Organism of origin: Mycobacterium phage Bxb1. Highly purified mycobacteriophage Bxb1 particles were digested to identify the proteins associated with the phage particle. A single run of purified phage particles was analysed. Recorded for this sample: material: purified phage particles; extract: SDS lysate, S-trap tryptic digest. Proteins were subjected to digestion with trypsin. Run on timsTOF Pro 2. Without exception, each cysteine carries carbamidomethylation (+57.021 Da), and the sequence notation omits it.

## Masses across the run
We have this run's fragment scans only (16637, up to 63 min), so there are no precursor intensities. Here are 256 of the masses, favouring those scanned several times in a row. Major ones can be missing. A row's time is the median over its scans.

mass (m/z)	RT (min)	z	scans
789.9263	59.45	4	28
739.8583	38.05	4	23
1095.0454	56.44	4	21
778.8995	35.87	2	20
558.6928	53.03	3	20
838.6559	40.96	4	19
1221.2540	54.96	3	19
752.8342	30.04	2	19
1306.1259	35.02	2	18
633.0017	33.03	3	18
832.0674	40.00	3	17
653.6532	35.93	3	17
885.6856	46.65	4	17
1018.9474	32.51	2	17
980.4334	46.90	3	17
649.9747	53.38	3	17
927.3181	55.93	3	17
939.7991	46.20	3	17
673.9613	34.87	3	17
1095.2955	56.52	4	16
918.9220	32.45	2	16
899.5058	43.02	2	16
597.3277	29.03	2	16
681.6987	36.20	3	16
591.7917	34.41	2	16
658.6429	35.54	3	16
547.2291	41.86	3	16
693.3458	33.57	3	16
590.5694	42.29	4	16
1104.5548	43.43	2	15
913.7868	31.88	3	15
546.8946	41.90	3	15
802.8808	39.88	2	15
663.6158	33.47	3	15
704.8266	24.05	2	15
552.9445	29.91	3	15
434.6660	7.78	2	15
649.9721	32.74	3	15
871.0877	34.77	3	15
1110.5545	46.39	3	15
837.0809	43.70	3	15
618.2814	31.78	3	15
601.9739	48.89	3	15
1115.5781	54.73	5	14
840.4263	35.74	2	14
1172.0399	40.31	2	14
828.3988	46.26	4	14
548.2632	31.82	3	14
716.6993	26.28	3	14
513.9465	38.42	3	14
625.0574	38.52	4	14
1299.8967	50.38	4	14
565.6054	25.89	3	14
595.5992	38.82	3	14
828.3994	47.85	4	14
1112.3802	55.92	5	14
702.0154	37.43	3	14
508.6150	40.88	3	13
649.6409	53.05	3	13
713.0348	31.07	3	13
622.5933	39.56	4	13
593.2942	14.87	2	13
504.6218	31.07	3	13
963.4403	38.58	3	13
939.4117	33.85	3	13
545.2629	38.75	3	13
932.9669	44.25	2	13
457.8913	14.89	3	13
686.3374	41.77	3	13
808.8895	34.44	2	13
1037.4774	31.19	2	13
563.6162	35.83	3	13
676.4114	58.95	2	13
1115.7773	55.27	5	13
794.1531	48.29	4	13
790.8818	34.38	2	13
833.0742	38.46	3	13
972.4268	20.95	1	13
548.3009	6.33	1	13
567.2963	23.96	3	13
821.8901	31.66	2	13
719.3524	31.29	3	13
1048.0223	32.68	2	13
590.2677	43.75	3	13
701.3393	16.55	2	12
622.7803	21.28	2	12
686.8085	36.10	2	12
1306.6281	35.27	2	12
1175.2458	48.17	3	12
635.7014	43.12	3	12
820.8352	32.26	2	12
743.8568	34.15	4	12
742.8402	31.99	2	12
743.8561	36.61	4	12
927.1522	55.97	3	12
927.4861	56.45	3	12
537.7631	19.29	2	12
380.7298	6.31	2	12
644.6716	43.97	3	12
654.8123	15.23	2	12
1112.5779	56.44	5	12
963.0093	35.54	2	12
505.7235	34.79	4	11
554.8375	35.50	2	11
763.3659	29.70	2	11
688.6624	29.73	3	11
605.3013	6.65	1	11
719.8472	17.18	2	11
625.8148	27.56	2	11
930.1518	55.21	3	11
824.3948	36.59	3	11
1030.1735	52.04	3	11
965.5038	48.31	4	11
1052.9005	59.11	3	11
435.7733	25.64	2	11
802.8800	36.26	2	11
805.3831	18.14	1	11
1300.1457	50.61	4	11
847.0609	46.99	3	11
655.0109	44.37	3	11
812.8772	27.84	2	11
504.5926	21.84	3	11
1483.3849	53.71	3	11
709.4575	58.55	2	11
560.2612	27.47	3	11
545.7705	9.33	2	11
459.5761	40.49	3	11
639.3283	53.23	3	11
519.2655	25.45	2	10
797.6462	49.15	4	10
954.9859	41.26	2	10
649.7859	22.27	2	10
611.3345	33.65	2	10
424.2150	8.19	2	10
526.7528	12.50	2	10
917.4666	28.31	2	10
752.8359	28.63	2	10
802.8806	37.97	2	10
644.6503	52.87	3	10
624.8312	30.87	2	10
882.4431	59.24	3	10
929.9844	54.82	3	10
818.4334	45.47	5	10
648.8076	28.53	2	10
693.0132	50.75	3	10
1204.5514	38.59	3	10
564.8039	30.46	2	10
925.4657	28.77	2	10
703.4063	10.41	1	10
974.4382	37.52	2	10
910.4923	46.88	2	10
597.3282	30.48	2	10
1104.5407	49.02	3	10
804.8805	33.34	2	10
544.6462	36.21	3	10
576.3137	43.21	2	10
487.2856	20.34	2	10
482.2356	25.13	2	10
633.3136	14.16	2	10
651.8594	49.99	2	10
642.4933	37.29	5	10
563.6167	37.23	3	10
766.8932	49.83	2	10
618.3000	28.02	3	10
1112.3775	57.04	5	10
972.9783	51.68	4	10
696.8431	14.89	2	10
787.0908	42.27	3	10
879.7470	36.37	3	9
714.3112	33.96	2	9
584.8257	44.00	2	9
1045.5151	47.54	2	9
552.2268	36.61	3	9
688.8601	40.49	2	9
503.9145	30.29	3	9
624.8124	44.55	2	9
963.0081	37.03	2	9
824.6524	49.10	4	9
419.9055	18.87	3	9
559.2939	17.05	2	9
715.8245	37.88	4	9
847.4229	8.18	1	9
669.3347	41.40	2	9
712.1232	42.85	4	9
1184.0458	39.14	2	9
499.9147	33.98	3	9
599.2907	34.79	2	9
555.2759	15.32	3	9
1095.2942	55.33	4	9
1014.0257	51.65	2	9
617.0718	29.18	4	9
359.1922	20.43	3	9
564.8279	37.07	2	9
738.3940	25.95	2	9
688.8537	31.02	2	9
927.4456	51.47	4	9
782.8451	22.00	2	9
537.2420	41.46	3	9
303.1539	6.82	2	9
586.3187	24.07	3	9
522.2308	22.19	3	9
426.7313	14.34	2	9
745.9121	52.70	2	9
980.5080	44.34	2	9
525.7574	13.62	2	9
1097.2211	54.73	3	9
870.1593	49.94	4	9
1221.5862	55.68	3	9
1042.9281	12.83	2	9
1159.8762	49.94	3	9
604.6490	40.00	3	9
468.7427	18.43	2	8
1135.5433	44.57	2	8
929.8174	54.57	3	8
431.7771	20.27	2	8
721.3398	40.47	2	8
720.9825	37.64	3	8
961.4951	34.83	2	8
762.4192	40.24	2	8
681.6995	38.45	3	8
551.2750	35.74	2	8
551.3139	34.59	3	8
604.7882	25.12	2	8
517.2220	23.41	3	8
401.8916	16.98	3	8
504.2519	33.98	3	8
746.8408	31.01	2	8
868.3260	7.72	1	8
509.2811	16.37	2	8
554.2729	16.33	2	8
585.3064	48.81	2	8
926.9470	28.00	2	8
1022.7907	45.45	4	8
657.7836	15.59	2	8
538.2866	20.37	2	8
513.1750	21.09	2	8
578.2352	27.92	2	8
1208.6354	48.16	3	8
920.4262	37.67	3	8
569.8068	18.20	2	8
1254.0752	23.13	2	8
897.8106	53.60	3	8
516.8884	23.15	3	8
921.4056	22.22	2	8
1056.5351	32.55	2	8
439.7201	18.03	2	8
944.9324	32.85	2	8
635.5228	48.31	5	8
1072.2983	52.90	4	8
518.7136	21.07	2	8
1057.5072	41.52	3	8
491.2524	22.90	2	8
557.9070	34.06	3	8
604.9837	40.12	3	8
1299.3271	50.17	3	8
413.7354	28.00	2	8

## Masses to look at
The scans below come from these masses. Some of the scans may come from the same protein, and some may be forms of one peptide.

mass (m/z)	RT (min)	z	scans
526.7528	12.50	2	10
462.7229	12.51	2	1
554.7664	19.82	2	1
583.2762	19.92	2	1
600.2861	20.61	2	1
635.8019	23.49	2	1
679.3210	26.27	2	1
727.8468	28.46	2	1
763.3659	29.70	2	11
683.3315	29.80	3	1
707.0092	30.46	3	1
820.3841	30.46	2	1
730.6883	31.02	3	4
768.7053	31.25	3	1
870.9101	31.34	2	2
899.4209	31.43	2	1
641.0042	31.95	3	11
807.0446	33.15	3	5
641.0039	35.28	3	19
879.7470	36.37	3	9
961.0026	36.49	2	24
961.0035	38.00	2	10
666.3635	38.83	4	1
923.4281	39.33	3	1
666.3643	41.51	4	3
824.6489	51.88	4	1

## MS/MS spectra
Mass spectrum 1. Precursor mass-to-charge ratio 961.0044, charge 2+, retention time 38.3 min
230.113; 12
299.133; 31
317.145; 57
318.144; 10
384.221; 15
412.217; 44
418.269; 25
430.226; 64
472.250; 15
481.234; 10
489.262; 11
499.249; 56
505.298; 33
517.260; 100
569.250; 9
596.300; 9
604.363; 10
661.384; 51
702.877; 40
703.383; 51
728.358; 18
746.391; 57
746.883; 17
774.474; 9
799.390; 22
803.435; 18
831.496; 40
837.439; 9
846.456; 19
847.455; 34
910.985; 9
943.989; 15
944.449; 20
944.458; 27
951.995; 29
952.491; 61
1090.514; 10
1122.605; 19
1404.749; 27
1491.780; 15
Candidate: TQSISPNAYQGLGVSGLTK
Certainty: 99%
Alternative assignments: none in contention
From: Major capsid protein (14, Q9B0A7)
Peak annotations: y4 (418.27), y5 (505.30), y6 (604.36), y7 (661.38), y8 (774.47), y9 (831.50), y11 (1122.61), y14 (1404.75), y14++ (702.88), y15 (1491.78), y15++ (746.39), y17++ (846.46), b2 (230.11), b3 (317.15), b4 (430.23), b5 (517.26), b7 (728.36), b8 (799.39), b10 (1090.51), y17-H2O++ (837.44), b3-H2O (299.13), b4-H2O (412.22), b5-H2O (499.25), b6-H2O (596.30), b9-H2O (944.45), a5 (489.26), precursor-H2O++ (952.00), precursor-NH3++ (952.49), y14++ isotope (703.38)

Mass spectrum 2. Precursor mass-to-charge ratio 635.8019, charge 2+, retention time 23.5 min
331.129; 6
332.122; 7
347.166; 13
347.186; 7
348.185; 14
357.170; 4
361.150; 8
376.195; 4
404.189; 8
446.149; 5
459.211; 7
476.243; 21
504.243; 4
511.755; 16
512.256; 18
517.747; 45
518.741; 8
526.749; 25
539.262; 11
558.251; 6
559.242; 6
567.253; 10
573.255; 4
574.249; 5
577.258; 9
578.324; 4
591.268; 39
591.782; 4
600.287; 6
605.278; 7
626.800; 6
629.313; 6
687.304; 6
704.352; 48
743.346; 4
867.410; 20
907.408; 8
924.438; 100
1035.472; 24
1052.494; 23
Candidate: AFQGYLDQSNK
Certainty: 99%
Alternative assignments: none in contention
From: Major capsid protein (14, Q9B0A7)
Peak annotations: y3 (348.19), y4 (476.24), y5 (591.27), y6 (704.35), y7 (867.41), y8 (924.44), y9 (1052.49), y9++ (526.75), y10++ (600.29), b3 (347.17), b4 (404.19), b5 (567.25), y4-NH3 (459.21), y5-H2O (573.26), y5-NH3 (574.25), y8-NH3 (907.41), y9-NH3 (1035.47), y9-H2O++ (517.75), a4 (376.20), precursor-H2O++ (626.80)

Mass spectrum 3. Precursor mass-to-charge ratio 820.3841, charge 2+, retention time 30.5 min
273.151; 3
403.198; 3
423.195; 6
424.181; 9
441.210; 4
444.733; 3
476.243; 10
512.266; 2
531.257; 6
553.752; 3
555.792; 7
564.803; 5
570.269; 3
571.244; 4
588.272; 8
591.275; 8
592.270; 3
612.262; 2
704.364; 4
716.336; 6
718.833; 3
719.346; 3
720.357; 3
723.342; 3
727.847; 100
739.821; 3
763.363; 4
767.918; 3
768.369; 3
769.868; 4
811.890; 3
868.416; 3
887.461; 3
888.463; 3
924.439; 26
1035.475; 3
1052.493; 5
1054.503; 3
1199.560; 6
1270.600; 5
Relative to scan 2, this peptide measures about 369.16 Da heavier. Recurring here: scan 2's y4, y5, y6, y8 and y9. Moved by the same mass: that scan's b3 to 716.34 (b7 here).
Candidate: NAPSAFQGYLDQSNK
Certainty: 99%
Alternative assignments: none in contention
From: Major capsid protein (14, Q9B0A7)
Peak annotations: y4 (476.24), y5 (591.28), y6 (704.36), y8 (924.44), y9 (1052.49), y10 (1199.56), y11 (1270.60), y13++ (727.85), y14++ (763.36), b5 (441.21), b6 (588.27), b7 (716.34), y9-NH3 (1035.48), y13-H2O++ (718.83), y13-NH3++ (719.35), b5-H2O (423.20), b5-NH3 (424.18), b6-H2O (570.27), b6-NH3 (571.24), precursor-NH3++ (811.89), int. PSAF (403.20), int. PSAFQ (531.26)

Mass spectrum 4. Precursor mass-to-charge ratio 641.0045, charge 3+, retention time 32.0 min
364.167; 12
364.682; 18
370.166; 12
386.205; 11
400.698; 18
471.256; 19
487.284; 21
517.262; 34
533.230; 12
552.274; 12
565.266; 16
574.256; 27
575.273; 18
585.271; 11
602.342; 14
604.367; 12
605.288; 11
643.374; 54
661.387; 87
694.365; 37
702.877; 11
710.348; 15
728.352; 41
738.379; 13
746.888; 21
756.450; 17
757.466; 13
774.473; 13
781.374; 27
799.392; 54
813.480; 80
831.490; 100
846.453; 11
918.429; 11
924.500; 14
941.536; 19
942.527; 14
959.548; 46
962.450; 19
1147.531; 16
The same neutral mass as scan 1, at another charge, but 6 min earlier. Shared peaks include scan 1's b7, b8, y6, y7, y8, y9, y14++ and y17++.
Candidate: TQSISPNAYQGLGVSGLTK
Certainty: 99%
Alternative assignments: none in contention
From: Major capsid protein (14, Q9B0A7)
Peak annotations: y6 (604.37), y7 (661.39), y8 (774.47), y9 (831.49), y10 (959.55), y14++ (702.88), y17++ (846.45), b5 (517.26), b7 (728.35), b8 (799.39), b9 (962.45), b11 (1147.53), y5-H2O (487.28), y7-H2O (643.37), y8-H2O (756.45), y9-H2O (813.48), y10-H2O (941.54), y10-NH3 (942.53), y14-NH3++ (694.37), b7-H2O (710.35), b8-H2O (781.37)

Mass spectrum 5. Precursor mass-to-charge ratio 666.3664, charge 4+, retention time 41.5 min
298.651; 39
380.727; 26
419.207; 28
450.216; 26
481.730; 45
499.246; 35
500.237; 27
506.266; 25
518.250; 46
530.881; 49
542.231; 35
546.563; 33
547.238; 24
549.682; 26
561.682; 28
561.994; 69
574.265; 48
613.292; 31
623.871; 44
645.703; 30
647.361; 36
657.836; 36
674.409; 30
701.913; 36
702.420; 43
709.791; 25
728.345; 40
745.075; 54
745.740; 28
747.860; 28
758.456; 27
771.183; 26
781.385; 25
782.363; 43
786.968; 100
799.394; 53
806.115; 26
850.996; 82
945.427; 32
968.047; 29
Candidate: TQSISPNAYQGLGVSGLTKLVTDGKK
Certainty: 90%
Alternative assignments: none in contention
From: Major capsid protein (14, Q9B0A7)
Peak annotations: y6 (647.36), y7++ (380.73), y12++ (623.87), y14++ (701.91), y15++ (758.46), y16++ (786.97), y17++ (851.00), y19++ (968.05), y19+++ (645.70), y22+++ (745.08), b7 (728.35), b8 (799.39), b5-H2O (499.25), b5-NH3 (500.24), b8-H2O (781.39), b8-NH3 (782.36), b9-NH3 (945.43), y14++ isotope (702.42)

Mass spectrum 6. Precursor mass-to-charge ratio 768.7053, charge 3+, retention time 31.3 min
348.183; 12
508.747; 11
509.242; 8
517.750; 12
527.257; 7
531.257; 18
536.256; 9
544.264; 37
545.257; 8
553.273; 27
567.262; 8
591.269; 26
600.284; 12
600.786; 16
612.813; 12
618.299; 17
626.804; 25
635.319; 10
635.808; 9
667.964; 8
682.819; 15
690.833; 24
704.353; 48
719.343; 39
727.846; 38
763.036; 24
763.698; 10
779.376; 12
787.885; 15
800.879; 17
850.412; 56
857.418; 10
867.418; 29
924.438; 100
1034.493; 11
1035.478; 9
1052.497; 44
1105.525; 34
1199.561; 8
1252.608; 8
Relative to scan 3, this peptide measures about 664.34 Da heavier. Shared peaks include that scan's y5, y6, y8, y9, y10 and y13++. Shifted by that mass: scan 3's b5 to 1105.53 (b12 here), b6 to 1252.61 (b13 here).
Candidate: NAALHGTNAPSAFQGYLDQSNK
Certainty: 90%
Alternative assignments: none in contention
From: Major capsid protein (14, Q9B0A7)
Peak annotations: y3 (348.18), y5 (591.27), y6 (704.35), y7 (867.42), y8 (924.44), y9 (1052.50), y10 (1199.56), y10++ (600.28), y11++ (635.81), y13++ (727.85), b8 (779.38), b9 (850.41), b11 (1034.49), b11++ (517.75), b12 (1105.53), b12++ (553.27), b13 (1252.61), b13++ (626.80), b14++ (690.83), b15++ (719.34), b16++ (800.88), b17++ (857.42), y9-NH3 (1035.48), b11-H2O++ (508.75), b11-NH3++ (509.24), b12-H2O++ (544.26), b13-NH3++ (618.30), precursor-NH3+++ (763.04), int. PSAFQ (531.26), y10++ isotope (600.79)

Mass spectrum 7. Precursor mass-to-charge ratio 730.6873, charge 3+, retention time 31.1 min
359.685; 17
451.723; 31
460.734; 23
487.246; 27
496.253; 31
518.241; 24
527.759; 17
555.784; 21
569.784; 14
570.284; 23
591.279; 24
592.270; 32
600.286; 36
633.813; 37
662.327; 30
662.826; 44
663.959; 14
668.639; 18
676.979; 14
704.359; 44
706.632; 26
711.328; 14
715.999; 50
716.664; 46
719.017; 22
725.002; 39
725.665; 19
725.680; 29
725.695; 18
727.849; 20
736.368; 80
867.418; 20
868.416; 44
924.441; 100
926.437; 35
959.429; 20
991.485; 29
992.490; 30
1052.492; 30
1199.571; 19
Relative to scan 6, this peptide measures about 114.05 Da lighter. Recurring here: that scan's y5, y6, y7, y8, y9, y10, y10++ and y13++. Shifted by that mass, divided by the ion's charge: scan 6's b9 to 736.37 (b8 here), b11++ to 460.73 (b10++ here), b12 to 991.49 (b11 here), b12++ to 496.25 (b11++ here), b13++ to 569.78 (b12++ here).
Candidate: AALHGTNAPSAFQGYLDQSNK
Certainty: 90%
Alternative assignments: none in contention
From: Major capsid protein (14, Q9B0A7)
Peak annotations: y5 (591.28), y6 (704.36), y7 (867.42), y8 (924.44), y9 (1052.49), y10 (1199.57), y10++ (600.29), y13++ (727.85), b8 (736.37), b10++ (460.73), b11 (991.49), b11++ (496.25), b12++ (569.78), b13++ (633.81), b14++ (662.33), y9-NH3++ (518.24), y18-NH3++ (959.43), b8-H2O++ (359.69), b10-H2O++ (451.72), b11-H2O++ (487.25), precursor-NH3+++ (725.00), b14++ isotope (662.83), b11 isotope (992.49)

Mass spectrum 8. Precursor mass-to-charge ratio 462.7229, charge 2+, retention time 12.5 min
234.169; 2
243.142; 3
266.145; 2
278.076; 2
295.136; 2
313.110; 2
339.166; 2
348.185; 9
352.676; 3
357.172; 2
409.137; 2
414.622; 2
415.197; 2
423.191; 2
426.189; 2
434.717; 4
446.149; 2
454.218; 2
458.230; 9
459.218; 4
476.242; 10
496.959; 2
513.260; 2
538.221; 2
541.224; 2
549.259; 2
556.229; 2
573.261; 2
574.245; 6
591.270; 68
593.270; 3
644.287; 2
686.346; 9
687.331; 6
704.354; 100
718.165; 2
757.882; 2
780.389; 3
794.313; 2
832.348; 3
Compared with scan 2, this peptide measures about 346.16 Da lighter. Shared peaks include scan 2's y3, y4, y5 and y6.
Candidate: GYLDQSNK
Certainty: 99%
Alternative assignments: none in contention
From: Major capsid protein (14, Q9B0A7)
Peak annotations: y3 (348.19), y4 (476.24), y5 (591.27), y6 (704.35), y6++ (352.68), y2-H2O (243.14), y4-H2O (458.23), y4-NH3 (459.22), y5-H2O (573.26), y5-NH3 (574.25), y6-H2O (686.35), y6-NH3 (687.33), precursor-NH3++ (454.22), int. LDQ (357.17)

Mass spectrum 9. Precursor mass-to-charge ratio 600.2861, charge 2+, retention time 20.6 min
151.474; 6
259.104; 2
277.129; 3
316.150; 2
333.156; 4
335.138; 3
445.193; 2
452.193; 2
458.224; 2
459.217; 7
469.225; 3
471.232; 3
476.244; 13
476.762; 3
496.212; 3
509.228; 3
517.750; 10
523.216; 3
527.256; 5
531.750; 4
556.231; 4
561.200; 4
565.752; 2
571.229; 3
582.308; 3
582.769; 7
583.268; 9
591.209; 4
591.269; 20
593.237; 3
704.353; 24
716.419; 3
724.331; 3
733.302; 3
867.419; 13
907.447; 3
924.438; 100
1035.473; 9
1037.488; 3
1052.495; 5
Against scan 2, this peptide measures about 71.03 Da lighter. The peaks in common include scan 2's y4, y5, y6, y7, y8 and y9. Moved by the same mass: scan 2's b4 to 333.16 (b3 here), b5 to 496.21 (b4 here).
Candidate: FQGYLDQSNK
Certainty: 99%
Alternative assignments: none in contention
From: Major capsid protein (14, Q9B0A7)
Peak annotations: y4 (476.24), y5 (591.27), y6 (704.35), y7 (867.42), y8 (924.44), y9 (1052.50), b3 (333.16), b4 (496.21), b6 (724.33), y4-NH3 (459.22), y9-NH3 (1035.47), y9-H2O++ (517.75), b2-NH3 (259.10)

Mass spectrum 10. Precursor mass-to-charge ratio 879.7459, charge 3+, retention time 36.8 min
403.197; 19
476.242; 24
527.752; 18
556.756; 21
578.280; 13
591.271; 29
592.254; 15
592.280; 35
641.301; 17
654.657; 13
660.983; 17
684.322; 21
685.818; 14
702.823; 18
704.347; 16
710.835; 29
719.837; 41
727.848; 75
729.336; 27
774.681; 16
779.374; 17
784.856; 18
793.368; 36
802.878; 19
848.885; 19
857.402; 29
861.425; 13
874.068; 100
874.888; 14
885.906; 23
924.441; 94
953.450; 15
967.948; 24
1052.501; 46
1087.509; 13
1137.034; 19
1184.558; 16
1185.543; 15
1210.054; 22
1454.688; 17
Compared with scan 6, this peptide measures about 333.12 Da heavier. Shared peaks include that scan's y5, y6, y8, y9 and y13++. Moved by the same mass, divided by the ion's charge: that scan's b11++ to 684.32 (b14++ here), b12++ to 719.84 (b15++ here), b13++ to 793.37 (b16++ here), b14++ to 857.40 (b17++ here), b15++ to 885.91 (b18++ here).
Candidate: AFDNAALHGTNAPSAFQGYLDQSNK
Certainty: 99%
Alternative assignments: none in contention
From: Major capsid protein (14, Q9B0A7)
Peak annotations: y4 (476.24), y5 (591.27), y6 (704.35), y8 (924.44), y9 (1052.50), y13 (1454.69), y13++ (727.85), y18++ (967.95), y23++ (1210.05), b11++ (556.76), b12++ (592.28), b14++ (684.32), b15++ (719.84), b16++ (793.37), b17++ (857.40), b18++ (885.91), b15-H2O++ (710.84), b16-NH3++ (784.86), b17-NH3++ (848.89), b22-NH3++ (1137.03), precursor-NH3+++ (874.07), int. PSAF (403.20)

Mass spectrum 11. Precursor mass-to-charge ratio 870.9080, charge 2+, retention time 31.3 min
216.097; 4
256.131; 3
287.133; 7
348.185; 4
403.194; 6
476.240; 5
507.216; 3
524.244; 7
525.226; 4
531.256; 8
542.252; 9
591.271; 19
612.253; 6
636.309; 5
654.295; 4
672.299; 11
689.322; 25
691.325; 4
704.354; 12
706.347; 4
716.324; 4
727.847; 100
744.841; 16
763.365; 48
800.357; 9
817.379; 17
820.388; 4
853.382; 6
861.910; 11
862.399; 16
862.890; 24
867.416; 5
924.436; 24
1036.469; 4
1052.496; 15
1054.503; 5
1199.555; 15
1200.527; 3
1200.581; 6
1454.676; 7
Relative to scan 3, this peptide measures about 101.05 Da heavier. Shared peaks include that scan's y4, y5, y6, y8, y9, y10, y13++ and y14++. Moved by the same mass: scan 3's b5 to 542.25 (b6 here), b6 to 689.32 (b7 here), b7 to 817.38 (b8 here).
Candidate: TNAPSAFQGYLDQSNK
Certainty: 99%
Alternative assignments: none in contention
From: Major capsid protein (14, Q9B0A7)
Peak annotations: y3 (348.19), y4 (476.24), y5 (591.27), y6 (704.35), y7 (867.42), y8 (924.44), y9 (1052.50), y10 (1199.56), y13 (1454.68), y13++ (727.85), y14++ (763.37), y15++ (820.39), b2 (216.10), b3 (287.13), b6 (542.25), b7 (689.32), b8 (817.38), b6-H2O (524.24), b6-NH3 (525.23), b7-NH3 (672.30), b8-NH3 (800.36), precursor-H2O++ (861.91), precursor-NH3++ (862.40), int. PSAF (403.19), int. PSAFQ (531.26)

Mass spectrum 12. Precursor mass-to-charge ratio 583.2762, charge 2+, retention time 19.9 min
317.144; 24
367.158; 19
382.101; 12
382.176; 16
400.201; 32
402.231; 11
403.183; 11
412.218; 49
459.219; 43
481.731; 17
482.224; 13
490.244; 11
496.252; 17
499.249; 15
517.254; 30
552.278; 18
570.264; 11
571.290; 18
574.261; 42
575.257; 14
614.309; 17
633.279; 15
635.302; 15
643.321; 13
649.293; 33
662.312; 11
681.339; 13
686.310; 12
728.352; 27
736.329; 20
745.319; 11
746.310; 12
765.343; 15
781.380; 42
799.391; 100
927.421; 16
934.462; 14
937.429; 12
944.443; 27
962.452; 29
Against scan 4, the neutral mass is about 755.45 Da lighter. Recurring here: that scan's b5, b7, b8 and b9.
Candidate: TQSISPNAYQG
Certainty: 99%
Alternative assignments: none in contention
From: Major capsid protein (14, Q9B0A7)
Peak annotations: y3 (367.16), y6 (649.29), y7 (736.33), b3 (317.14), b5 (517.25), b6 (614.31), b7 (728.35), b8 (799.39), b9 (962.45), b4-H2O (412.22), b5-H2O (499.25), b8-H2O (781.38), b9-H2O (944.44), a9 (934.46), precursor-H2O++ (574.26)

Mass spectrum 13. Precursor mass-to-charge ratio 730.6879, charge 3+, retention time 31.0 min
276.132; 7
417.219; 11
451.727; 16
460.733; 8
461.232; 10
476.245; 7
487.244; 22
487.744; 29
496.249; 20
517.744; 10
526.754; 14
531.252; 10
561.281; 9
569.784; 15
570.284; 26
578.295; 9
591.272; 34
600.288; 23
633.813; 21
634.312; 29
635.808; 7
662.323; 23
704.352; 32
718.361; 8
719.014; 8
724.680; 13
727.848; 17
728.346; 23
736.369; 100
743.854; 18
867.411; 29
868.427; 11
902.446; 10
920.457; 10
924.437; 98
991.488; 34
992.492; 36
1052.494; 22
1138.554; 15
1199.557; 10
The same precursor as scan 7 and at about the same time. Recurring here: scan 7's y5, y6, y7, y8, y9, y10, y10++ and y13++.
Candidate: AALHGTNAPSAFQGYLDQSNK
Certainty: 99%
Alternative assignments: none in contention
From: Major capsid protein (14, Q9B0A7)
Peak annotations: y4 (476.25), y5 (591.27), y6 (704.35), y7 (867.41), y8 (924.44), y9 (1052.49), y9++ (526.75), y10 (1199.56), y10++ (600.29), y11++ (635.81), y13++ (727.85), b8 (736.37), b9++ (417.22), b10 (920.46), b10++ (460.73), b11 (991.49), b11++ (496.25), b12 (1138.55), b12++ (569.78), b13++ (633.81), b14++ (662.32), b15++ (743.85), y9-H2O++ (517.74), b8-H2O (718.36), b10-H2O (902.45), b10-H2O++ (451.73), b11-H2O++ (487.24), b11-NH3++ (487.74), precursor-H2O+++ (724.68), int. FQ (276.13), int. PSAFQ (531.25), b13++ isotope (634.31), y13++ isotope (728.35), b11 isotope (992.49)

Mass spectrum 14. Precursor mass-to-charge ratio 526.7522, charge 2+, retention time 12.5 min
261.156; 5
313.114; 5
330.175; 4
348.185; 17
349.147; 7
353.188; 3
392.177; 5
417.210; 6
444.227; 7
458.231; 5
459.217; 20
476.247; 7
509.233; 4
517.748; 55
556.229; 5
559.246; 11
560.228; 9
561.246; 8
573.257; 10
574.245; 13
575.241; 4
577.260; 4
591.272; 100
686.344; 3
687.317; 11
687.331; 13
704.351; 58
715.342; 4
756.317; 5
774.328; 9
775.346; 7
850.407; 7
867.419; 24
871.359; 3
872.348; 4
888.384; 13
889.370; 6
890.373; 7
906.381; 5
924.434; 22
Relative to scan 8, this peptide measures about 128.06 Da heavier. Recurring here: that scan's y3, y4, y5 and y6.
Candidate: QGYLDQSNK
Certainty: 99%
Alternative assignments: none in contention
From: Major capsid protein (14, Q9B0A7)
Peak annotations: y2 (261.16), y3 (348.19), y4 (476.25), y5 (591.27), y6 (704.35), y7 (867.42), y8 (924.43), b3 (349.15), b5 (577.26), b8 (906.38), y3-H2O (330.18), y4-H2O (458.23), y4-NH3 (459.22), y5-H2O (573.26), y5-NH3 (574.25), y6-H2O (686.34), y6-NH3 (687.33), y7-NH3 (850.41), b4-H2O (444.23), b5-H2O (559.25), b5-NH3 (560.23), b6-H2O (687.32), b7-H2O (774.33), b8-H2O (888.38), b8-NH3 (889.37), precursor-H2O++ (517.75), int. YLD (392.18), b8-NH3 isotope (890.37)

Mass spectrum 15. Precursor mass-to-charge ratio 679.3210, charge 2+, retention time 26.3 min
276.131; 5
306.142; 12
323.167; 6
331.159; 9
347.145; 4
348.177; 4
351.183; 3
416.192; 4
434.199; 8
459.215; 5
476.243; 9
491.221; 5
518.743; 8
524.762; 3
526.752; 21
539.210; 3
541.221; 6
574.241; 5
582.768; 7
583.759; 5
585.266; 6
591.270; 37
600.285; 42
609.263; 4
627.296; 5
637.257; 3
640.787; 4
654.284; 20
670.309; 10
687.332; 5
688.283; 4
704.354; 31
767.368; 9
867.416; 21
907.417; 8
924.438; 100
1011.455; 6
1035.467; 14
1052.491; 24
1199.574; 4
Against scan 2, this peptide measures about 87.04 Da heavier. Recurring here: that scan's y4, y5, y6, y7, y8, y9, y9++ and y10++. Shifted by that mass: scan 2's b3 to 434.20 (b4 here), b4 to 491.22 (b5 here), b5 to 654.28 (b6 here).
Candidate: SAFQGYLDQSNK
Certainty: 99%
Alternative assignments: none in contention
From: Major capsid protein (14, Q9B0A7)
Peak annotations: y4 (476.24), y5 (591.27), y6 (704.35), y7 (867.42), y8 (924.44), y9 (1052.49), y9++ (526.75), y10++ (600.29), b3 (306.14), b4 (434.20), b5 (491.22), b6 (654.28), b7 (767.37), y3-NH3 (331.16), y4-NH3 (459.22), y5-NH3 (574.24), y6-NH3 (687.33), y8-NH3 (907.42), y9-NH3 (1035.47), y11-NH3++ (627.30), b4-H2O (416.19), b6-NH3 (637.26), precursor-H2O++ (670.31), int. FQ (276.13)

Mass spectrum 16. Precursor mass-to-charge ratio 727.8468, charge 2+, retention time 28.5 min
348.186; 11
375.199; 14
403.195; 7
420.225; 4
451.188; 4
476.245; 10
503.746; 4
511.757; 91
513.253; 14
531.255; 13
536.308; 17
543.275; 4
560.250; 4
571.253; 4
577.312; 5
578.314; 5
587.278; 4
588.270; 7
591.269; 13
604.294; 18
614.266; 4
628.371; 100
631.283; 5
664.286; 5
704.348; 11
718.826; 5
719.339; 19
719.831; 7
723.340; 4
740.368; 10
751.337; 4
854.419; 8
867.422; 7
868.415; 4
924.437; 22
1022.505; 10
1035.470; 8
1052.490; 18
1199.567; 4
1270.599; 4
Relative to scan 15, this peptide measures about 97.05 Da heavier. The peaks in common include that scan's y4, y5, y6, y7, y8 and y9. Moved by the same mass: that scan's b3 to 403.20 (b4 here), b4 to 531.26 (b5 here), b5 to 588.27 (b6 here), b6 to 751.34 (b7 here).
Candidate: PSAFQGYLDQSNK
Certainty: 99%
Alternative assignments: none in contention
From: Major capsid protein (14, Q9B0A7)
Peak annotations: y3 (348.19), y4 (476.25), y5 (591.27), y6 (704.35), y7 (867.42), y8 (924.44), y9 (1052.49), y10 (1199.57), y11 (1270.60), b4 (403.20), b5 (531.26), b6 (588.27), b7 (751.34), y9-NH3 (1035.47), b6-NH3 (571.25), a4 (375.20), a7 (723.34), precursor-NH3++ (719.34)

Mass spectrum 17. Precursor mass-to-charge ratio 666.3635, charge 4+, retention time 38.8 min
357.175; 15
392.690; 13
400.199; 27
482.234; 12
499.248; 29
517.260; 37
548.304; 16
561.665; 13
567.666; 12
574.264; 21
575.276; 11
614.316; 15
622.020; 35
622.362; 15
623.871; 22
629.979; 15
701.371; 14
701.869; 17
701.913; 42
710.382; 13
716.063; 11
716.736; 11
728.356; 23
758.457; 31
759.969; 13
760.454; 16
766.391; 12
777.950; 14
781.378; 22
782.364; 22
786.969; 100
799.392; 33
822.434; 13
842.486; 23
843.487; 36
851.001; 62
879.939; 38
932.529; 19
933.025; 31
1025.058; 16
The same precursor as scan 5, but 3 min earlier. Shared peaks include that scan's b7, b8, y12++, y14++, y15++, y16++ and y17++.
Candidate: TQSISPNAYQGLGVSGLTKLVTDGKK
Certainty: 90%
Alternative assignments: none in contention
From: Major capsid protein (14, Q9B0A7)
Peak annotations: y5 (548.30), y7 (760.45), y12++ (623.87), y14++ (701.91), y15++ (758.46), y16++ (786.97), y17++ (851.00), y17+++ (567.67), y18++ (932.53), y18+++ (622.02), y20++ (1025.06), y21+++ (716.06), b5 (517.26), b6 (614.32), b7 (728.36), b8 (799.39), y17-NH3++ (842.49), b5-H2O (499.25), b8-H2O (781.38), b8-NH3 (782.36), int. PNAYQ (574.26), y18++ isotope (933.03)

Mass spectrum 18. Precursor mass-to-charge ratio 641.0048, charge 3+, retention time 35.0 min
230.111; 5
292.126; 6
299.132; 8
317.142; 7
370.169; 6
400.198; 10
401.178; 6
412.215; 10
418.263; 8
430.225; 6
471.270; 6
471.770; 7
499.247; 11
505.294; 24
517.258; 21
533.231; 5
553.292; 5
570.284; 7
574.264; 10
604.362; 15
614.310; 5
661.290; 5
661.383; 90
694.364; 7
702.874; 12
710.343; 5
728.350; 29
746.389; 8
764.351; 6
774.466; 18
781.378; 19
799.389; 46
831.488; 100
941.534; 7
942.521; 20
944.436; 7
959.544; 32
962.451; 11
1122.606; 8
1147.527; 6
Same precursor as scan 4, but 3 min later. The peaks in common include scan 4's b9, b11, y6, y7, y8, y9, y10 and y14++.
Candidate: TQSISPNAYQGLGVSGLTK
Certainty: 99%
Alternative assignments: none in contention
From: Major capsid protein (14, Q9B0A7)
Peak annotations: y4 (418.26), y5 (505.29), y6 (604.36), y7 (661.38), y8 (774.47), y9 (831.49), y10 (959.54), y11 (1122.61), y14++ (702.87), y15++ (746.39), b2 (230.11), b3 (317.14), b4 (430.23), b5 (517.26), b6 (614.31), b7 (728.35), b8 (799.39), b9 (962.45), b11 (1147.53), y10-H2O (941.53), y10-NH3 (942.52), y10-H2O++ (471.27), y11-NH3++ (553.29), y14-NH3++ (694.36), b3-H2O (299.13), b4-H2O (412.22), b5-H2O (499.25), b7-H2O (710.34), b8-H2O (781.38), b9-H2O (944.44), int. YQ (292.13), int. SPNA (370.17), y10-H2O++ isotope (471.77)

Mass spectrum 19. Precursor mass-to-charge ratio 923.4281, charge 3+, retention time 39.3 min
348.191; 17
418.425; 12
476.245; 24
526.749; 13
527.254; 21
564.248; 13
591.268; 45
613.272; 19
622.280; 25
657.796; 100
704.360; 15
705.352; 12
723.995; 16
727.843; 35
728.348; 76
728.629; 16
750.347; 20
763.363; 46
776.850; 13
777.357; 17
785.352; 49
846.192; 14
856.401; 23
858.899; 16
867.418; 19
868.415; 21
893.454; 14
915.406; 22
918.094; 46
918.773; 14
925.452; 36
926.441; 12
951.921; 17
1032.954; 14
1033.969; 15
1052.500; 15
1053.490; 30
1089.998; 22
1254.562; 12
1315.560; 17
Relative to scan 10, the neutral mass is about 131.05 Da heavier. The peaks in common include that scan's y4, y5, y6, y9 and y13++. Shifted by that mass, divided by the ion's charge: scan 10's b11++ to 622.28 (b12++ here), b12++ to 657.80 (b13++ here), b15++ to 785.35 (b16++ here), b16++ to 858.90 (b17++ here).
Candidate: MAFDNAALHGTNAPSAFQGYLDQSNK
Certainty: 90%
Alternative assignments: none in contention
From: Major capsid protein (14, Q9B0A7)
Peak annotations: y3 (348.19), y4 (476.25), y5 (591.27), y6 (704.36), y7 (867.42), y9 (1052.50), y9++ (526.75), y13++ (727.84), y14++ (763.36), b12++ (622.28), b13++ (657.80), b16++ (785.35), b17++ (858.90), b20++ (1032.95), b24++ (1254.56), b12-H2O++ (613.27), b16-NH3++ (776.85), b16-NH3++ isotope (777.36), y7 isotope (868.42)

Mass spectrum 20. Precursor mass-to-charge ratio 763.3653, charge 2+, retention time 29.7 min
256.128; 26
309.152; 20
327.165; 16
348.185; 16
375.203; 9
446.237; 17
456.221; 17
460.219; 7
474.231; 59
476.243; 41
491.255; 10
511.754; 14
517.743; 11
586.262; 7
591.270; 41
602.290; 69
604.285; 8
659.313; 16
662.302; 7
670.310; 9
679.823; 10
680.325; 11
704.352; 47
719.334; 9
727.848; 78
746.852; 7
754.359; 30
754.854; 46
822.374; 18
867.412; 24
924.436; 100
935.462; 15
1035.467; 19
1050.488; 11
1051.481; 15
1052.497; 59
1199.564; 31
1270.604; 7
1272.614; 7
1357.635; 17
Compared with scan 16, this peptide measures about 71.04 Da heavier. Shared peaks include scan 16's y4, y5, y6, y7, y8, y9, y10 and y11. Shifted by that mass: that scan's b4 to 474.23 (b5 here), b5 to 602.29 (b6 here), b6 to 659.31 (b7 here), b7 to 822.37 (b8 here).
Candidate: APSAFQGYLDQSNK
Certainty: 99%
Alternative assignments: none in contention
From: Major capsid protein (14, Q9B0A7)
Peak annotations: y3 (348.19), y4 (476.24), y5 (591.27), y6 (704.35), y7 (867.41), y8 (924.44), y9 (1052.50), y10 (1199.56), y11 (1270.60), y12 (1357.64), y13++ (727.85), b3 (256.13), b4 (327.17), b5 (474.23), b6 (602.29), b7 (659.31), b8 (822.37), b9 (935.46), b10 (1050.49), y9-NH3 (1035.47), y9-H2O++ (517.74), y12-H2O++ (670.31), y13-NH3++ (719.33), b4-H2O (309.15), b5-H2O (456.22), a5 (446.24), precursor-H2O++ (754.36), precursor-NH3++ (754.85)

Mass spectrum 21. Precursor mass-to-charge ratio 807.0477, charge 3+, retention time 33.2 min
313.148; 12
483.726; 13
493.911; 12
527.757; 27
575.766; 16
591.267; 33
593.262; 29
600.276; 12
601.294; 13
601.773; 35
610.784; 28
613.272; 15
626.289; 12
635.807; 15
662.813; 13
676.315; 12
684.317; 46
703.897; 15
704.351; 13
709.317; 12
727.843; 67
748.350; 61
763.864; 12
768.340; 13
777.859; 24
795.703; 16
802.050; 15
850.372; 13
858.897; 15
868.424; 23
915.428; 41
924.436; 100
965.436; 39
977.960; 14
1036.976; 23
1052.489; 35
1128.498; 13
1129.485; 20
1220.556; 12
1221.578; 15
Compared with scan 6, this peptide measures about 115.03 Da heavier. Shared peaks include scan 6's y5, y6, y8, y9, y10++, y11++ and y13++. Shifted by that mass, divided by the ion's charge: that scan's b9 to 965.44 (b10 here), b12 to 1220.56 (b13 here), b12++ to 610.78 (b13++ here), b13++ to 684.32 (b14++ here), b14++ to 748.35 (b15++ here).
Candidate: DNAALHGTNAPSAFQGYLDQSNK
Certainty: 90%
Alternative assignments: none in contention
From: Major capsid protein (14, Q9B0A7)
Peak annotations: y5 (591.27), y6 (704.35), y8 (924.44), y9 (1052.49), y10++ (600.28), y11++ (635.81), y13++ (727.84), b10 (965.44), b13 (1220.56), b13++ (610.78), b14++ (684.32), b15++ (748.35), y7-NH3 (850.37), b13-H2O++ (601.77), b16-NH3++ (768.34), b22-NH3++ (1128.50)

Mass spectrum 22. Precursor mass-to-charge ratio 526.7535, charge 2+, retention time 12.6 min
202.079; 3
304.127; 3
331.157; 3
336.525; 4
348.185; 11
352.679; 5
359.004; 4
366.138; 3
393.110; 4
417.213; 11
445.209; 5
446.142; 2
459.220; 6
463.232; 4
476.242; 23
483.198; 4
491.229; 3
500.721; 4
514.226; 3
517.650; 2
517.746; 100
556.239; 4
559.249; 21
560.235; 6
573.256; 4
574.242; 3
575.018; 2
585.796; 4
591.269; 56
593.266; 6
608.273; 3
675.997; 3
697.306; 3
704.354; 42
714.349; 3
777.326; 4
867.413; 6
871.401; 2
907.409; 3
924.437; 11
Same precursor as scan 14 and at about the same time. Recurring here: scan 14's y3, y4, y5, y6, y7 and y8.
Candidate: QGYLDQSNK
Certainty: 99%
Alternative assignments: none in contention
From: Major capsid protein (14, Q9B0A7)
Peak annotations: y3 (348.19), y4 (476.24), y5 (591.27), y6 (704.35), y6++ (352.68), y7 (867.41), y8 (924.44), y3-NH3 (331.16), y4-NH3 (459.22), y5-H2O (573.26), y5-NH3 (574.24), y8-NH3 (907.41), b4-NH3 (445.21), b5-H2O (559.25), b5-NH3 (560.24), precursor-H2O++ (517.75), int. SN (202.08)

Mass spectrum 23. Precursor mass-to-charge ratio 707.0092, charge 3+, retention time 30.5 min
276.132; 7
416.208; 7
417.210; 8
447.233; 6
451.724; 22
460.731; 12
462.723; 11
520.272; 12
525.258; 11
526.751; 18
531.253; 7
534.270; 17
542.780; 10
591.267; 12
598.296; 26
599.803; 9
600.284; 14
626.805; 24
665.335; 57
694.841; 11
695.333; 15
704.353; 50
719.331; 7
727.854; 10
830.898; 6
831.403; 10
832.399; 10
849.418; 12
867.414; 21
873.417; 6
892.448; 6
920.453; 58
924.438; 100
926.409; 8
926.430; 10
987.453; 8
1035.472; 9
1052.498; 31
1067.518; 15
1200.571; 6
Compared with scan 7, this peptide measures about 71.03 Da lighter. Recurring here: scan 7's y5, y6, y7, y8, y9, y10++ and y13++. Moved by the same mass, divided by the ion's charge: that scan's b8 to 665.34 (b7 here), b11 to 920.45 (b10 here), b11++ to 460.73 (b10++ here), b12++ to 534.27 (b11++ here), b13++ to 598.30 (b12++ here).
Candidate: ALHGTNAPSAFQGYLDQSNK
Certainty: 90%
Alternative assignments: none in contention
From: Major capsid protein (14, Q9B0A7)
Peak annotations: y5 (591.27), y6 (704.35), y7 (867.41), y8 (924.44), y8++ (462.72), y9 (1052.50), y9++ (526.75), y10++ (600.28), y13++ (727.85), b7 (665.34), b9 (849.42), b10 (920.45), b10++ (460.73), b11 (1067.52), b11++ (534.27), b12++ (598.30), b13++ (626.81), y9-NH3 (1035.47), y13-NH3++ (719.33), b9-H2O (831.40), b9-NH3 (832.40), b9-H2O++ (416.21), b10-H2O++ (451.72), b11-H2O++ (525.26), int. FQ (276.13), int. PSAFQ (531.25)

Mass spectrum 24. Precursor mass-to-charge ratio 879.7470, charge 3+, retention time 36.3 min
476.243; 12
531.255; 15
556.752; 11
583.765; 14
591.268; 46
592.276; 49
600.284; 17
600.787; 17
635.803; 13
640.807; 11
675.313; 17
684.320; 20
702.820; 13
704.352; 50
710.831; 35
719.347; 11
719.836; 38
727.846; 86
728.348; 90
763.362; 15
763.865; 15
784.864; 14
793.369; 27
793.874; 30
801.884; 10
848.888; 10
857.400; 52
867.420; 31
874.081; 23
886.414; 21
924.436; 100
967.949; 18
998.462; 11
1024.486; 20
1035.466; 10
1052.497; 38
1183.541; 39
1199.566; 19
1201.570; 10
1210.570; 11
Same precursor as scan 10. Shared peaks include that scan's b17++, y4, y5, y6, y8, y9, y13++ and y18++.
Candidate: AFDNAALHGTNAPSAFQGYLDQSNK
Certainty: 99%
Alternative assignments: none in contention
From: Major capsid protein (14, Q9B0A7)
Peak annotations: y4 (476.24), y5 (591.27), y6 (704.35), y7 (867.42), y8 (924.44), y9 (1052.50), y10 (1199.57), y10++ (600.28), y11++ (635.80), y13++ (727.85), y14++ (763.36), y18++ (967.95), y19++ (1024.49), b10 (998.46), b11++ (556.75), b12 (1183.54), b12++ (592.28), b13++ (640.81), b14++ (684.32), b15++ (719.84), b16++ (793.37), b17++ (857.40), y9-NH3 (1035.47), b12-NH3++ (583.77), b14-H2O++ (675.31), b15-H2O++ (710.83), b16-NH3++ (784.86), b17-NH3++ (848.89), int. PSAFQ (531.26), y10++ isotope (600.79), y13++ isotope (728.35), y14++ isotope (763.87), b16++ isotope (793.87)

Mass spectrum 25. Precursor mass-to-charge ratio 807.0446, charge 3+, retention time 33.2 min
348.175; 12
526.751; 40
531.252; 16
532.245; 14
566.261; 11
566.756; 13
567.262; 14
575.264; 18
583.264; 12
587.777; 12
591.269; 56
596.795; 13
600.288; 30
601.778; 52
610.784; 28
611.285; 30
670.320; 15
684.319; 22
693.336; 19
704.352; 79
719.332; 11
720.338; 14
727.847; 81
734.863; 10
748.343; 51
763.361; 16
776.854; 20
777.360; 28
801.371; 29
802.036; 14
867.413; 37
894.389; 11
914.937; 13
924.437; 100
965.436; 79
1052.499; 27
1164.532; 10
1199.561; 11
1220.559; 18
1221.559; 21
The same precursor as scan 21 and at about the same time. Recurring here: scan 21's b14++, b15++, y5, y6, y8, y9, y10++ and y13++.
Candidate: DNAALHGTNAPSAFQGYLDQSNK
Certainty: 90%
Alternative assignments: none in contention
From: Major capsid protein (14, Q9B0A7)
Peak annotations: y5 (591.27), y6 (704.35), y7 (867.41), y8 (924.44), y9 (1052.50), y9++ (526.75), y10 (1199.56), y10++ (600.29), y13++ (727.85), y14++ (763.36), b10 (965.44), b12++ (575.26), b13 (1220.56), b13++ (610.78), b14++ (684.32), b15++ (748.34), b16++ (776.85), b18++ (914.94), y12-H2O++ (670.32), y13-NH3++ (719.33), b12-H2O++ (566.26), b12-NH3++ (566.76), b13-H2O++ (601.78), precursor-NH3+++ (801.37), int. PSAFQ (531.25), b12-NH3++ isotope (567.26), b13++ isotope (611.29), b16++ isotope (777.36), b13 isotope (1221.56)

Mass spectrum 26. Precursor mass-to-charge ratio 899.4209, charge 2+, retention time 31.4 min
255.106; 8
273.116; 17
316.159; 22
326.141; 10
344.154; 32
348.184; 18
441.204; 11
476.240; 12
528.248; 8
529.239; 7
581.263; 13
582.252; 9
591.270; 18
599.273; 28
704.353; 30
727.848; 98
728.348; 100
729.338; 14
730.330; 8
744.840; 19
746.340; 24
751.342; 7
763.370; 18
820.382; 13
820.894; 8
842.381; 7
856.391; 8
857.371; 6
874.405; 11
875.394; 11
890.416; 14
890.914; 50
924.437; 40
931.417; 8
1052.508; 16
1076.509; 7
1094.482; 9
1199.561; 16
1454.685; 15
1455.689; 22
Relative to scan 11, this peptide measures about 57.03 Da heavier. Recurring here: that scan's y6, y8, y9, y10, y13, y13++, y14++ and y15++. Shifted by that mass: scan 11's b2 to 273.12 (b3 here), b3 to 344.15 (b4 here), b6 to 599.27 (b7 here), b7 to 746.34 (b8 here), b8 to 874.41 (b9 here).
Candidate: GTNAPSAFQGYLDQSNK
Certainty: 99%
Alternative assignments: none in contention
From: Major capsid protein (14, Q9B0A7)
Peak annotations: y3 (348.18), y4 (476.24), y5 (591.27), y6 (704.35), y8 (924.44), y9 (1052.51), y10 (1199.56), y13 (1454.69), y13++ (727.85), y14++ (763.37), y15++ (820.38), b3 (273.12), b4 (344.15), b5 (441.20), b7 (599.27), b8 (746.34), b9 (874.41), b10 (931.42), b11 (1094.48), b3-H2O (255.11), b4-H2O (326.14), b7-H2O (581.26), b7-NH3 (582.25), b9-H2O (856.39), b9-NH3 (857.37), a4 (316.16), precursor-H2O++ (890.42), precursor-NH3++ (890.91), y13++ isotope (728.35), y13 isotope (1455.69)

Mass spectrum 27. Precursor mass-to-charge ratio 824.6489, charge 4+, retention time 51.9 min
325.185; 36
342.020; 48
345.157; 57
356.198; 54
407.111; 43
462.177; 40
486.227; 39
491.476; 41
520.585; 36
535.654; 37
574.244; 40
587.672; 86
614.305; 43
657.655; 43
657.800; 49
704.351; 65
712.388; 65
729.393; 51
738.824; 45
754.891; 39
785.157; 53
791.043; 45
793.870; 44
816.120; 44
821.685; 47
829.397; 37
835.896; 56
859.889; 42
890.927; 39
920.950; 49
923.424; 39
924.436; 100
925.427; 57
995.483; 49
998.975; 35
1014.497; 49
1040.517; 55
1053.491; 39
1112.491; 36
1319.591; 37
Candidate: VATAIAMAFDNAALHGTNAPSAFQGYLDQSNK as its M+1 isotope
Certainty: 45%
Alternative assignments: VATAIAMAFDNAALHGTNAPSAFQ(+0.98)GYLDQSNK (prob. 10%)
The 1 Da shift has two readings: isotope or deamidation.
From: Major capsid protein (14, Q9B0A7), if the peptide is right
Peak annotations, assuming the first: y6 (704.35), y8 (924.44), y26+++ (923.42), b8 (729.39), b19++ (920.95), y5-NH3 (574.24), b4-H2O (325.19)

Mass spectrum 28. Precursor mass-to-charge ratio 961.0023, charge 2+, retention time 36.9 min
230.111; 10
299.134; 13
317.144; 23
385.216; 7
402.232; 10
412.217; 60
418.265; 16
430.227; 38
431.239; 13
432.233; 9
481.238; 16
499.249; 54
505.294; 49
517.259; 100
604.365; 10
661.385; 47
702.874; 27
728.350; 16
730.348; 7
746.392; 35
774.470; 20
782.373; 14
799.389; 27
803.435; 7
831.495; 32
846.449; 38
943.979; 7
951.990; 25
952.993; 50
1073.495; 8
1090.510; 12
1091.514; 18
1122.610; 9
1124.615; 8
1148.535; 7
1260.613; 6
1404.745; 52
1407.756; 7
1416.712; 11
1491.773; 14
The same neutral mass as scan 4, in a different charge state, but 5 min later. Shared peaks include scan 4's b7, b8, y6, y7, y8, y9, y14++ and y17++.
Candidate: TQSISPNAYQGLGVSGLTK
Certainty: 99%
Alternative assignments: none in contention
From: Major capsid protein (14, Q9B0A7)
Peak annotations: y4 (418.27), y5 (505.29), y6 (604.37), y7 (661.39), y8 (774.47), y9 (831.50), y11 (1122.61), y14 (1404.75), y14++ (702.87), y15 (1491.77), y15++ (746.39), y17++ (846.45), b2 (230.11), b3 (317.14), b4 (430.23), b5 (517.26), b7 (728.35), b8 (799.39), b10 (1090.51), b12 (1260.61), b14 (1416.71), b3-H2O (299.13), b4-H2O (412.22), b5-H2O (499.25), b8-NH3 (782.37), b10-NH3 (1073.50), a4 (402.23), precursor-H2O++ (951.99)

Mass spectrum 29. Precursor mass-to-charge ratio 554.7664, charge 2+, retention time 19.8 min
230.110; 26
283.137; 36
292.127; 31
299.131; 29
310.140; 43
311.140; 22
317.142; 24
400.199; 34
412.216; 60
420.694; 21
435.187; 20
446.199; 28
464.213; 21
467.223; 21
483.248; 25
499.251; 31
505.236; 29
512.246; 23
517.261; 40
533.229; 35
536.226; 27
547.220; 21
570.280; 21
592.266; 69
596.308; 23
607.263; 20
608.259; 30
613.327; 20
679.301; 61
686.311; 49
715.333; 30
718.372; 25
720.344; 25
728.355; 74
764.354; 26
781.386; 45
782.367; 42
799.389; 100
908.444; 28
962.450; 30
Compared with scan 12, this peptide measures about 57.02 Da lighter. The peaks in common include that scan's b3, b5, b7, b8 and b9. Moved by the same mass: scan 12's y3 to 310.14 (y2 here), y6 to 592.27 (y5 here), y7 to 679.30 (y6 here).
Candidate: TQSISPNAYQ
Certainty: 99%
Alternative assignments: none in contention
From: Major capsid protein (14, Q9B0A7)
Peak annotations: y2 (310.14), y5 (592.27), y6 (679.30), b2 (230.11), b3 (317.14), b5 (517.26), b7 (728.36), b8 (799.39), b9 (962.45), y2-H2O (292.13), b3-H2O (299.13), b4-H2O (412.22), b5-H2O (499.25), b6-H2O (596.31), b8-H2O (781.39), b8-NH3 (782.37), int. PNA (283.14), int. PNAY (446.20)

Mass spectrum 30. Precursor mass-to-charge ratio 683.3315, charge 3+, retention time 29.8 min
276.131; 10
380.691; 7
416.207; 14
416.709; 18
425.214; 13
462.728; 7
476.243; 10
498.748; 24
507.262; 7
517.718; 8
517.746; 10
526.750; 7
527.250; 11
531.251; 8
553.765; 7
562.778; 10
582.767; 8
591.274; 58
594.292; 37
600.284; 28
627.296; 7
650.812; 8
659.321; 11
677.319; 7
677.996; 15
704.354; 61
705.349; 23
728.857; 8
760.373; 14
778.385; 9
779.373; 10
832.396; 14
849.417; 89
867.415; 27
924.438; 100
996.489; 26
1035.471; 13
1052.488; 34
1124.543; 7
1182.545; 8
Relative to scan 23, this peptide measures about 71.03 Da lighter. The peaks in common include scan 23's y5, y6, y7, y8, y8++, y9, y9++ and y10++. Shifted by that mass, divided by the ion's charge: that scan's b7 to 594.29 (b6 here), b9 to 778.39 (b8 here), b10 to 849.42 (b9 here), b10++ to 425.21 (b9++ here), b11 to 996.49 (b10 here).
Candidate: LHGTNAPSAFQGYLDQSNK
Certainty: 99%
Alternative assignments: none in contention
From: Major capsid protein (14, Q9B0A7)
Peak annotations: y4 (476.24), y5 (591.27), y6 (704.35), y7 (867.42), y8 (924.44), y8++ (462.73), y9 (1052.49), y9++ (526.75), y10++ (600.28), b6 (594.29), b8 (778.39), b9 (849.42), b9++ (425.21), b10 (996.49), b10++ (498.75), b11 (1124.54), b11++ (562.78), y9-NH3 (1035.47), y9-H2O++ (517.75), y10-NH3 (1182.55), y11-NH3++ (627.30), b8-H2O (760.37), b8-H2O++ (380.69), b9-NH3 (832.40), b9-H2O++ (416.21), b9-NH3++ (416.71), b11-H2O++ (553.77), b12-NH3++ (582.77), precursor-H2O+++ (677.32), int. FQ (276.13), int. PSAFQ (531.25)

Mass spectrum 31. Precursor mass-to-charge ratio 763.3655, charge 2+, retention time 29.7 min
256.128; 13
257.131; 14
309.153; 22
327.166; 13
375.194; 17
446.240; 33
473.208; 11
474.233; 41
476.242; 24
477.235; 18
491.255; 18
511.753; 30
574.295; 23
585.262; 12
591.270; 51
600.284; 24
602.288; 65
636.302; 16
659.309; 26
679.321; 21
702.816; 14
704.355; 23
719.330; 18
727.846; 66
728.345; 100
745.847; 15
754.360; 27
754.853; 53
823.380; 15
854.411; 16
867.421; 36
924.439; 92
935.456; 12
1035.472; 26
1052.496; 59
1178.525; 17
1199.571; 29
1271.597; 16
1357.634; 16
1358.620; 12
Same precursor as scan 20 and at about the same time. The peaks in common include scan 20's y5, y6, y7, y8, y9, y10, y12 and y13++.
Candidate: APSAFQGYLDQSNK
Certainty: 99%
Alternative assignments: none in contention
From: Major capsid protein (14, Q9B0A7)
Peak annotations: y4 (476.24), y5 (591.27), y6 (704.36), y7 (867.42), y8 (924.44), y9 (1052.50), y10 (1199.57), y10++ (600.28), y12 (1357.63), y12++ (679.32), y13++ (727.85), b3 (256.13), b4 (327.17), b5 (474.23), b6 (602.29), b7 (659.31), b9 (935.46), y9-NH3 (1035.47), y13-NH3++ (719.33), b4-H2O (309.15), b6-NH3 (585.26), a5 (446.24), a6 (574.30), precursor-H2O++ (754.36), precursor-NH3++ (754.85), y13++ isotope (728.35)

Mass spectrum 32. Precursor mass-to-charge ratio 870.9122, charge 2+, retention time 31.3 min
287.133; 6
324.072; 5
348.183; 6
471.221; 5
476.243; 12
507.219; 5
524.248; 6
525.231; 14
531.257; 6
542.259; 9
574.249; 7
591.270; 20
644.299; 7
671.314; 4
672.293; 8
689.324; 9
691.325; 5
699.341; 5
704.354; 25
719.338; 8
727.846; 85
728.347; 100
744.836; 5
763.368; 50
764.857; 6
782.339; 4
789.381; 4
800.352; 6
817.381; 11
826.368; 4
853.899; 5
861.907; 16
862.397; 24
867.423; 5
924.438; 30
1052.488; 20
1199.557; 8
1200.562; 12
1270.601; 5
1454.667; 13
The same precursor as scan 11 and at about the same time. Recurring here: scan 11's y6, y7, y8, y9, y10, y13, y13++ and y14++.
Candidate: TNAPSAFQGYLDQSNK
Certainty: 99%
Alternative assignments: none in contention
From: Major capsid protein (14, Q9B0A7)
Peak annotations: y3 (348.18), y4 (476.24), y5 (591.27), y6 (704.35), y7 (867.42), y8 (924.44), y9 (1052.49), y10 (1199.56), y11 (1270.60), y13 (1454.67), y13++ (727.85), y14++ (763.37), b3 (287.13), b5 (471.22), b6 (542.26), b7 (689.32), b8 (817.38), y5-NH3 (574.25), y13-NH3++ (719.34), b6-H2O (524.25), b6-NH3 (525.23), b7-H2O (671.31), b7-NH3 (672.29), b8-NH3 (800.35), a8 (789.38), precursor-H2O++ (861.91), precursor-NH3++ (862.40), int. PSAFQ (531.26), y13++ isotope (728.35)

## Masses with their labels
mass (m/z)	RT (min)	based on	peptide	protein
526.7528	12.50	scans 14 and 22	QGYLDQSNK	Major capsid protein (Q9B0A7)
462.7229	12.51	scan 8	GYLDQSNK	Major capsid protein (Q9B0A7)
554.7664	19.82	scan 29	TQSISPNAYQ	Major capsid protein (Q9B0A7)
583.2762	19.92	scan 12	TQSISPNAYQG	Major capsid protein (Q9B0A7)
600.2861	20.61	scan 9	FQGYLDQSNK	Major capsid protein (Q9B0A7)
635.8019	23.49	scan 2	AFQGYLDQSNK	Major capsid protein (Q9B0A7)
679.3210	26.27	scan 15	SAFQGYLDQSNK	Major capsid protein (Q9B0A7)
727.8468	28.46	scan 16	PSAFQGYLDQSNK	Major capsid protein (Q9B0A7)
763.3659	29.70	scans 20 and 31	APSAFQGYLDQSNK	Major capsid protein (Q9B0A7)
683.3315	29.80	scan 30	LHGTNAPSAFQGYLDQSNK	Major capsid protein (Q9B0A7)
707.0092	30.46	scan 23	ALHGTNAPSAFQGYLDQSNK	Major capsid protein (Q9B0A7)
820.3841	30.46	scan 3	NAPSAFQGYLDQSNK	Major capsid protein (Q9B0A7)
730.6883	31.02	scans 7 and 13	AALHGTNAPSAFQGYLDQSNK	Major capsid protein (Q9B0A7)
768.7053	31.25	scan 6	NAALHGTNAPSAFQGYLDQSNK	Major capsid protein (Q9B0A7)
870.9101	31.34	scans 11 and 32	TNAPSAFQGYLDQSNK	Major capsid protein (Q9B0A7)
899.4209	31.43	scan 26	GTNAPSAFQGYLDQSNK	Major capsid protein (Q9B0A7)
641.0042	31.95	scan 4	TQSISPNAYQGLGVSGLTK	Major capsid protein (Q9B0A7)
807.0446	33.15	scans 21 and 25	DNAALHGTNAPSAFQGYLDQSNK	Major capsid protein (Q9B0A7)
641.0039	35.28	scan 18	TQSISPNAYQGLGVSGLTK	Major capsid protein (Q9B0A7)
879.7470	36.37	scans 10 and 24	AFDNAALHGTNAPSAFQGYLDQSNK	Major capsid protein (Q9B0A7)
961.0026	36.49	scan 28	TQSISPNAYQGLGVSGLTK	Major capsid protein (Q9B0A7)
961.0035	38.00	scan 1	TQSISPNAYQGLGVSGLTK	Major capsid protein (Q9B0A7)
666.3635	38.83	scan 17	TQSISPNAYQGLGVSGLTKLVTDGKK	Major capsid protein (Q9B0A7)
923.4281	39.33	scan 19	MAFDNAALHGTNAPSAFQGYLDQSNK	Major capsid protein (Q9B0A7)
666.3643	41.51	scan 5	TQSISPNAYQGLGVSGLTKLVTDGKK	Major capsid protein (Q9B0A7)
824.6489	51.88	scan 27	VATAIAMAFDNAALHGTNAPSAFQGYLDQSNK as its M+1 isotope (only a guess)	Major capsid protein (Q9B0A7), if the peptide is right

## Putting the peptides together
- Scans 1, 2, 3, 4, 5, 6, 7, 8, 9, 10, 11, 12, 13, 14, 15, 16, 17, 18, 19, 20, 21, 22, 23, 24, 25, 26, 28, 29, 30, 31 and 32: 21 peptides of Major capsid protein (14, Q9B0A7). These scans cover residues 123-174 of its 397 residues. Scan 27 may belong here too.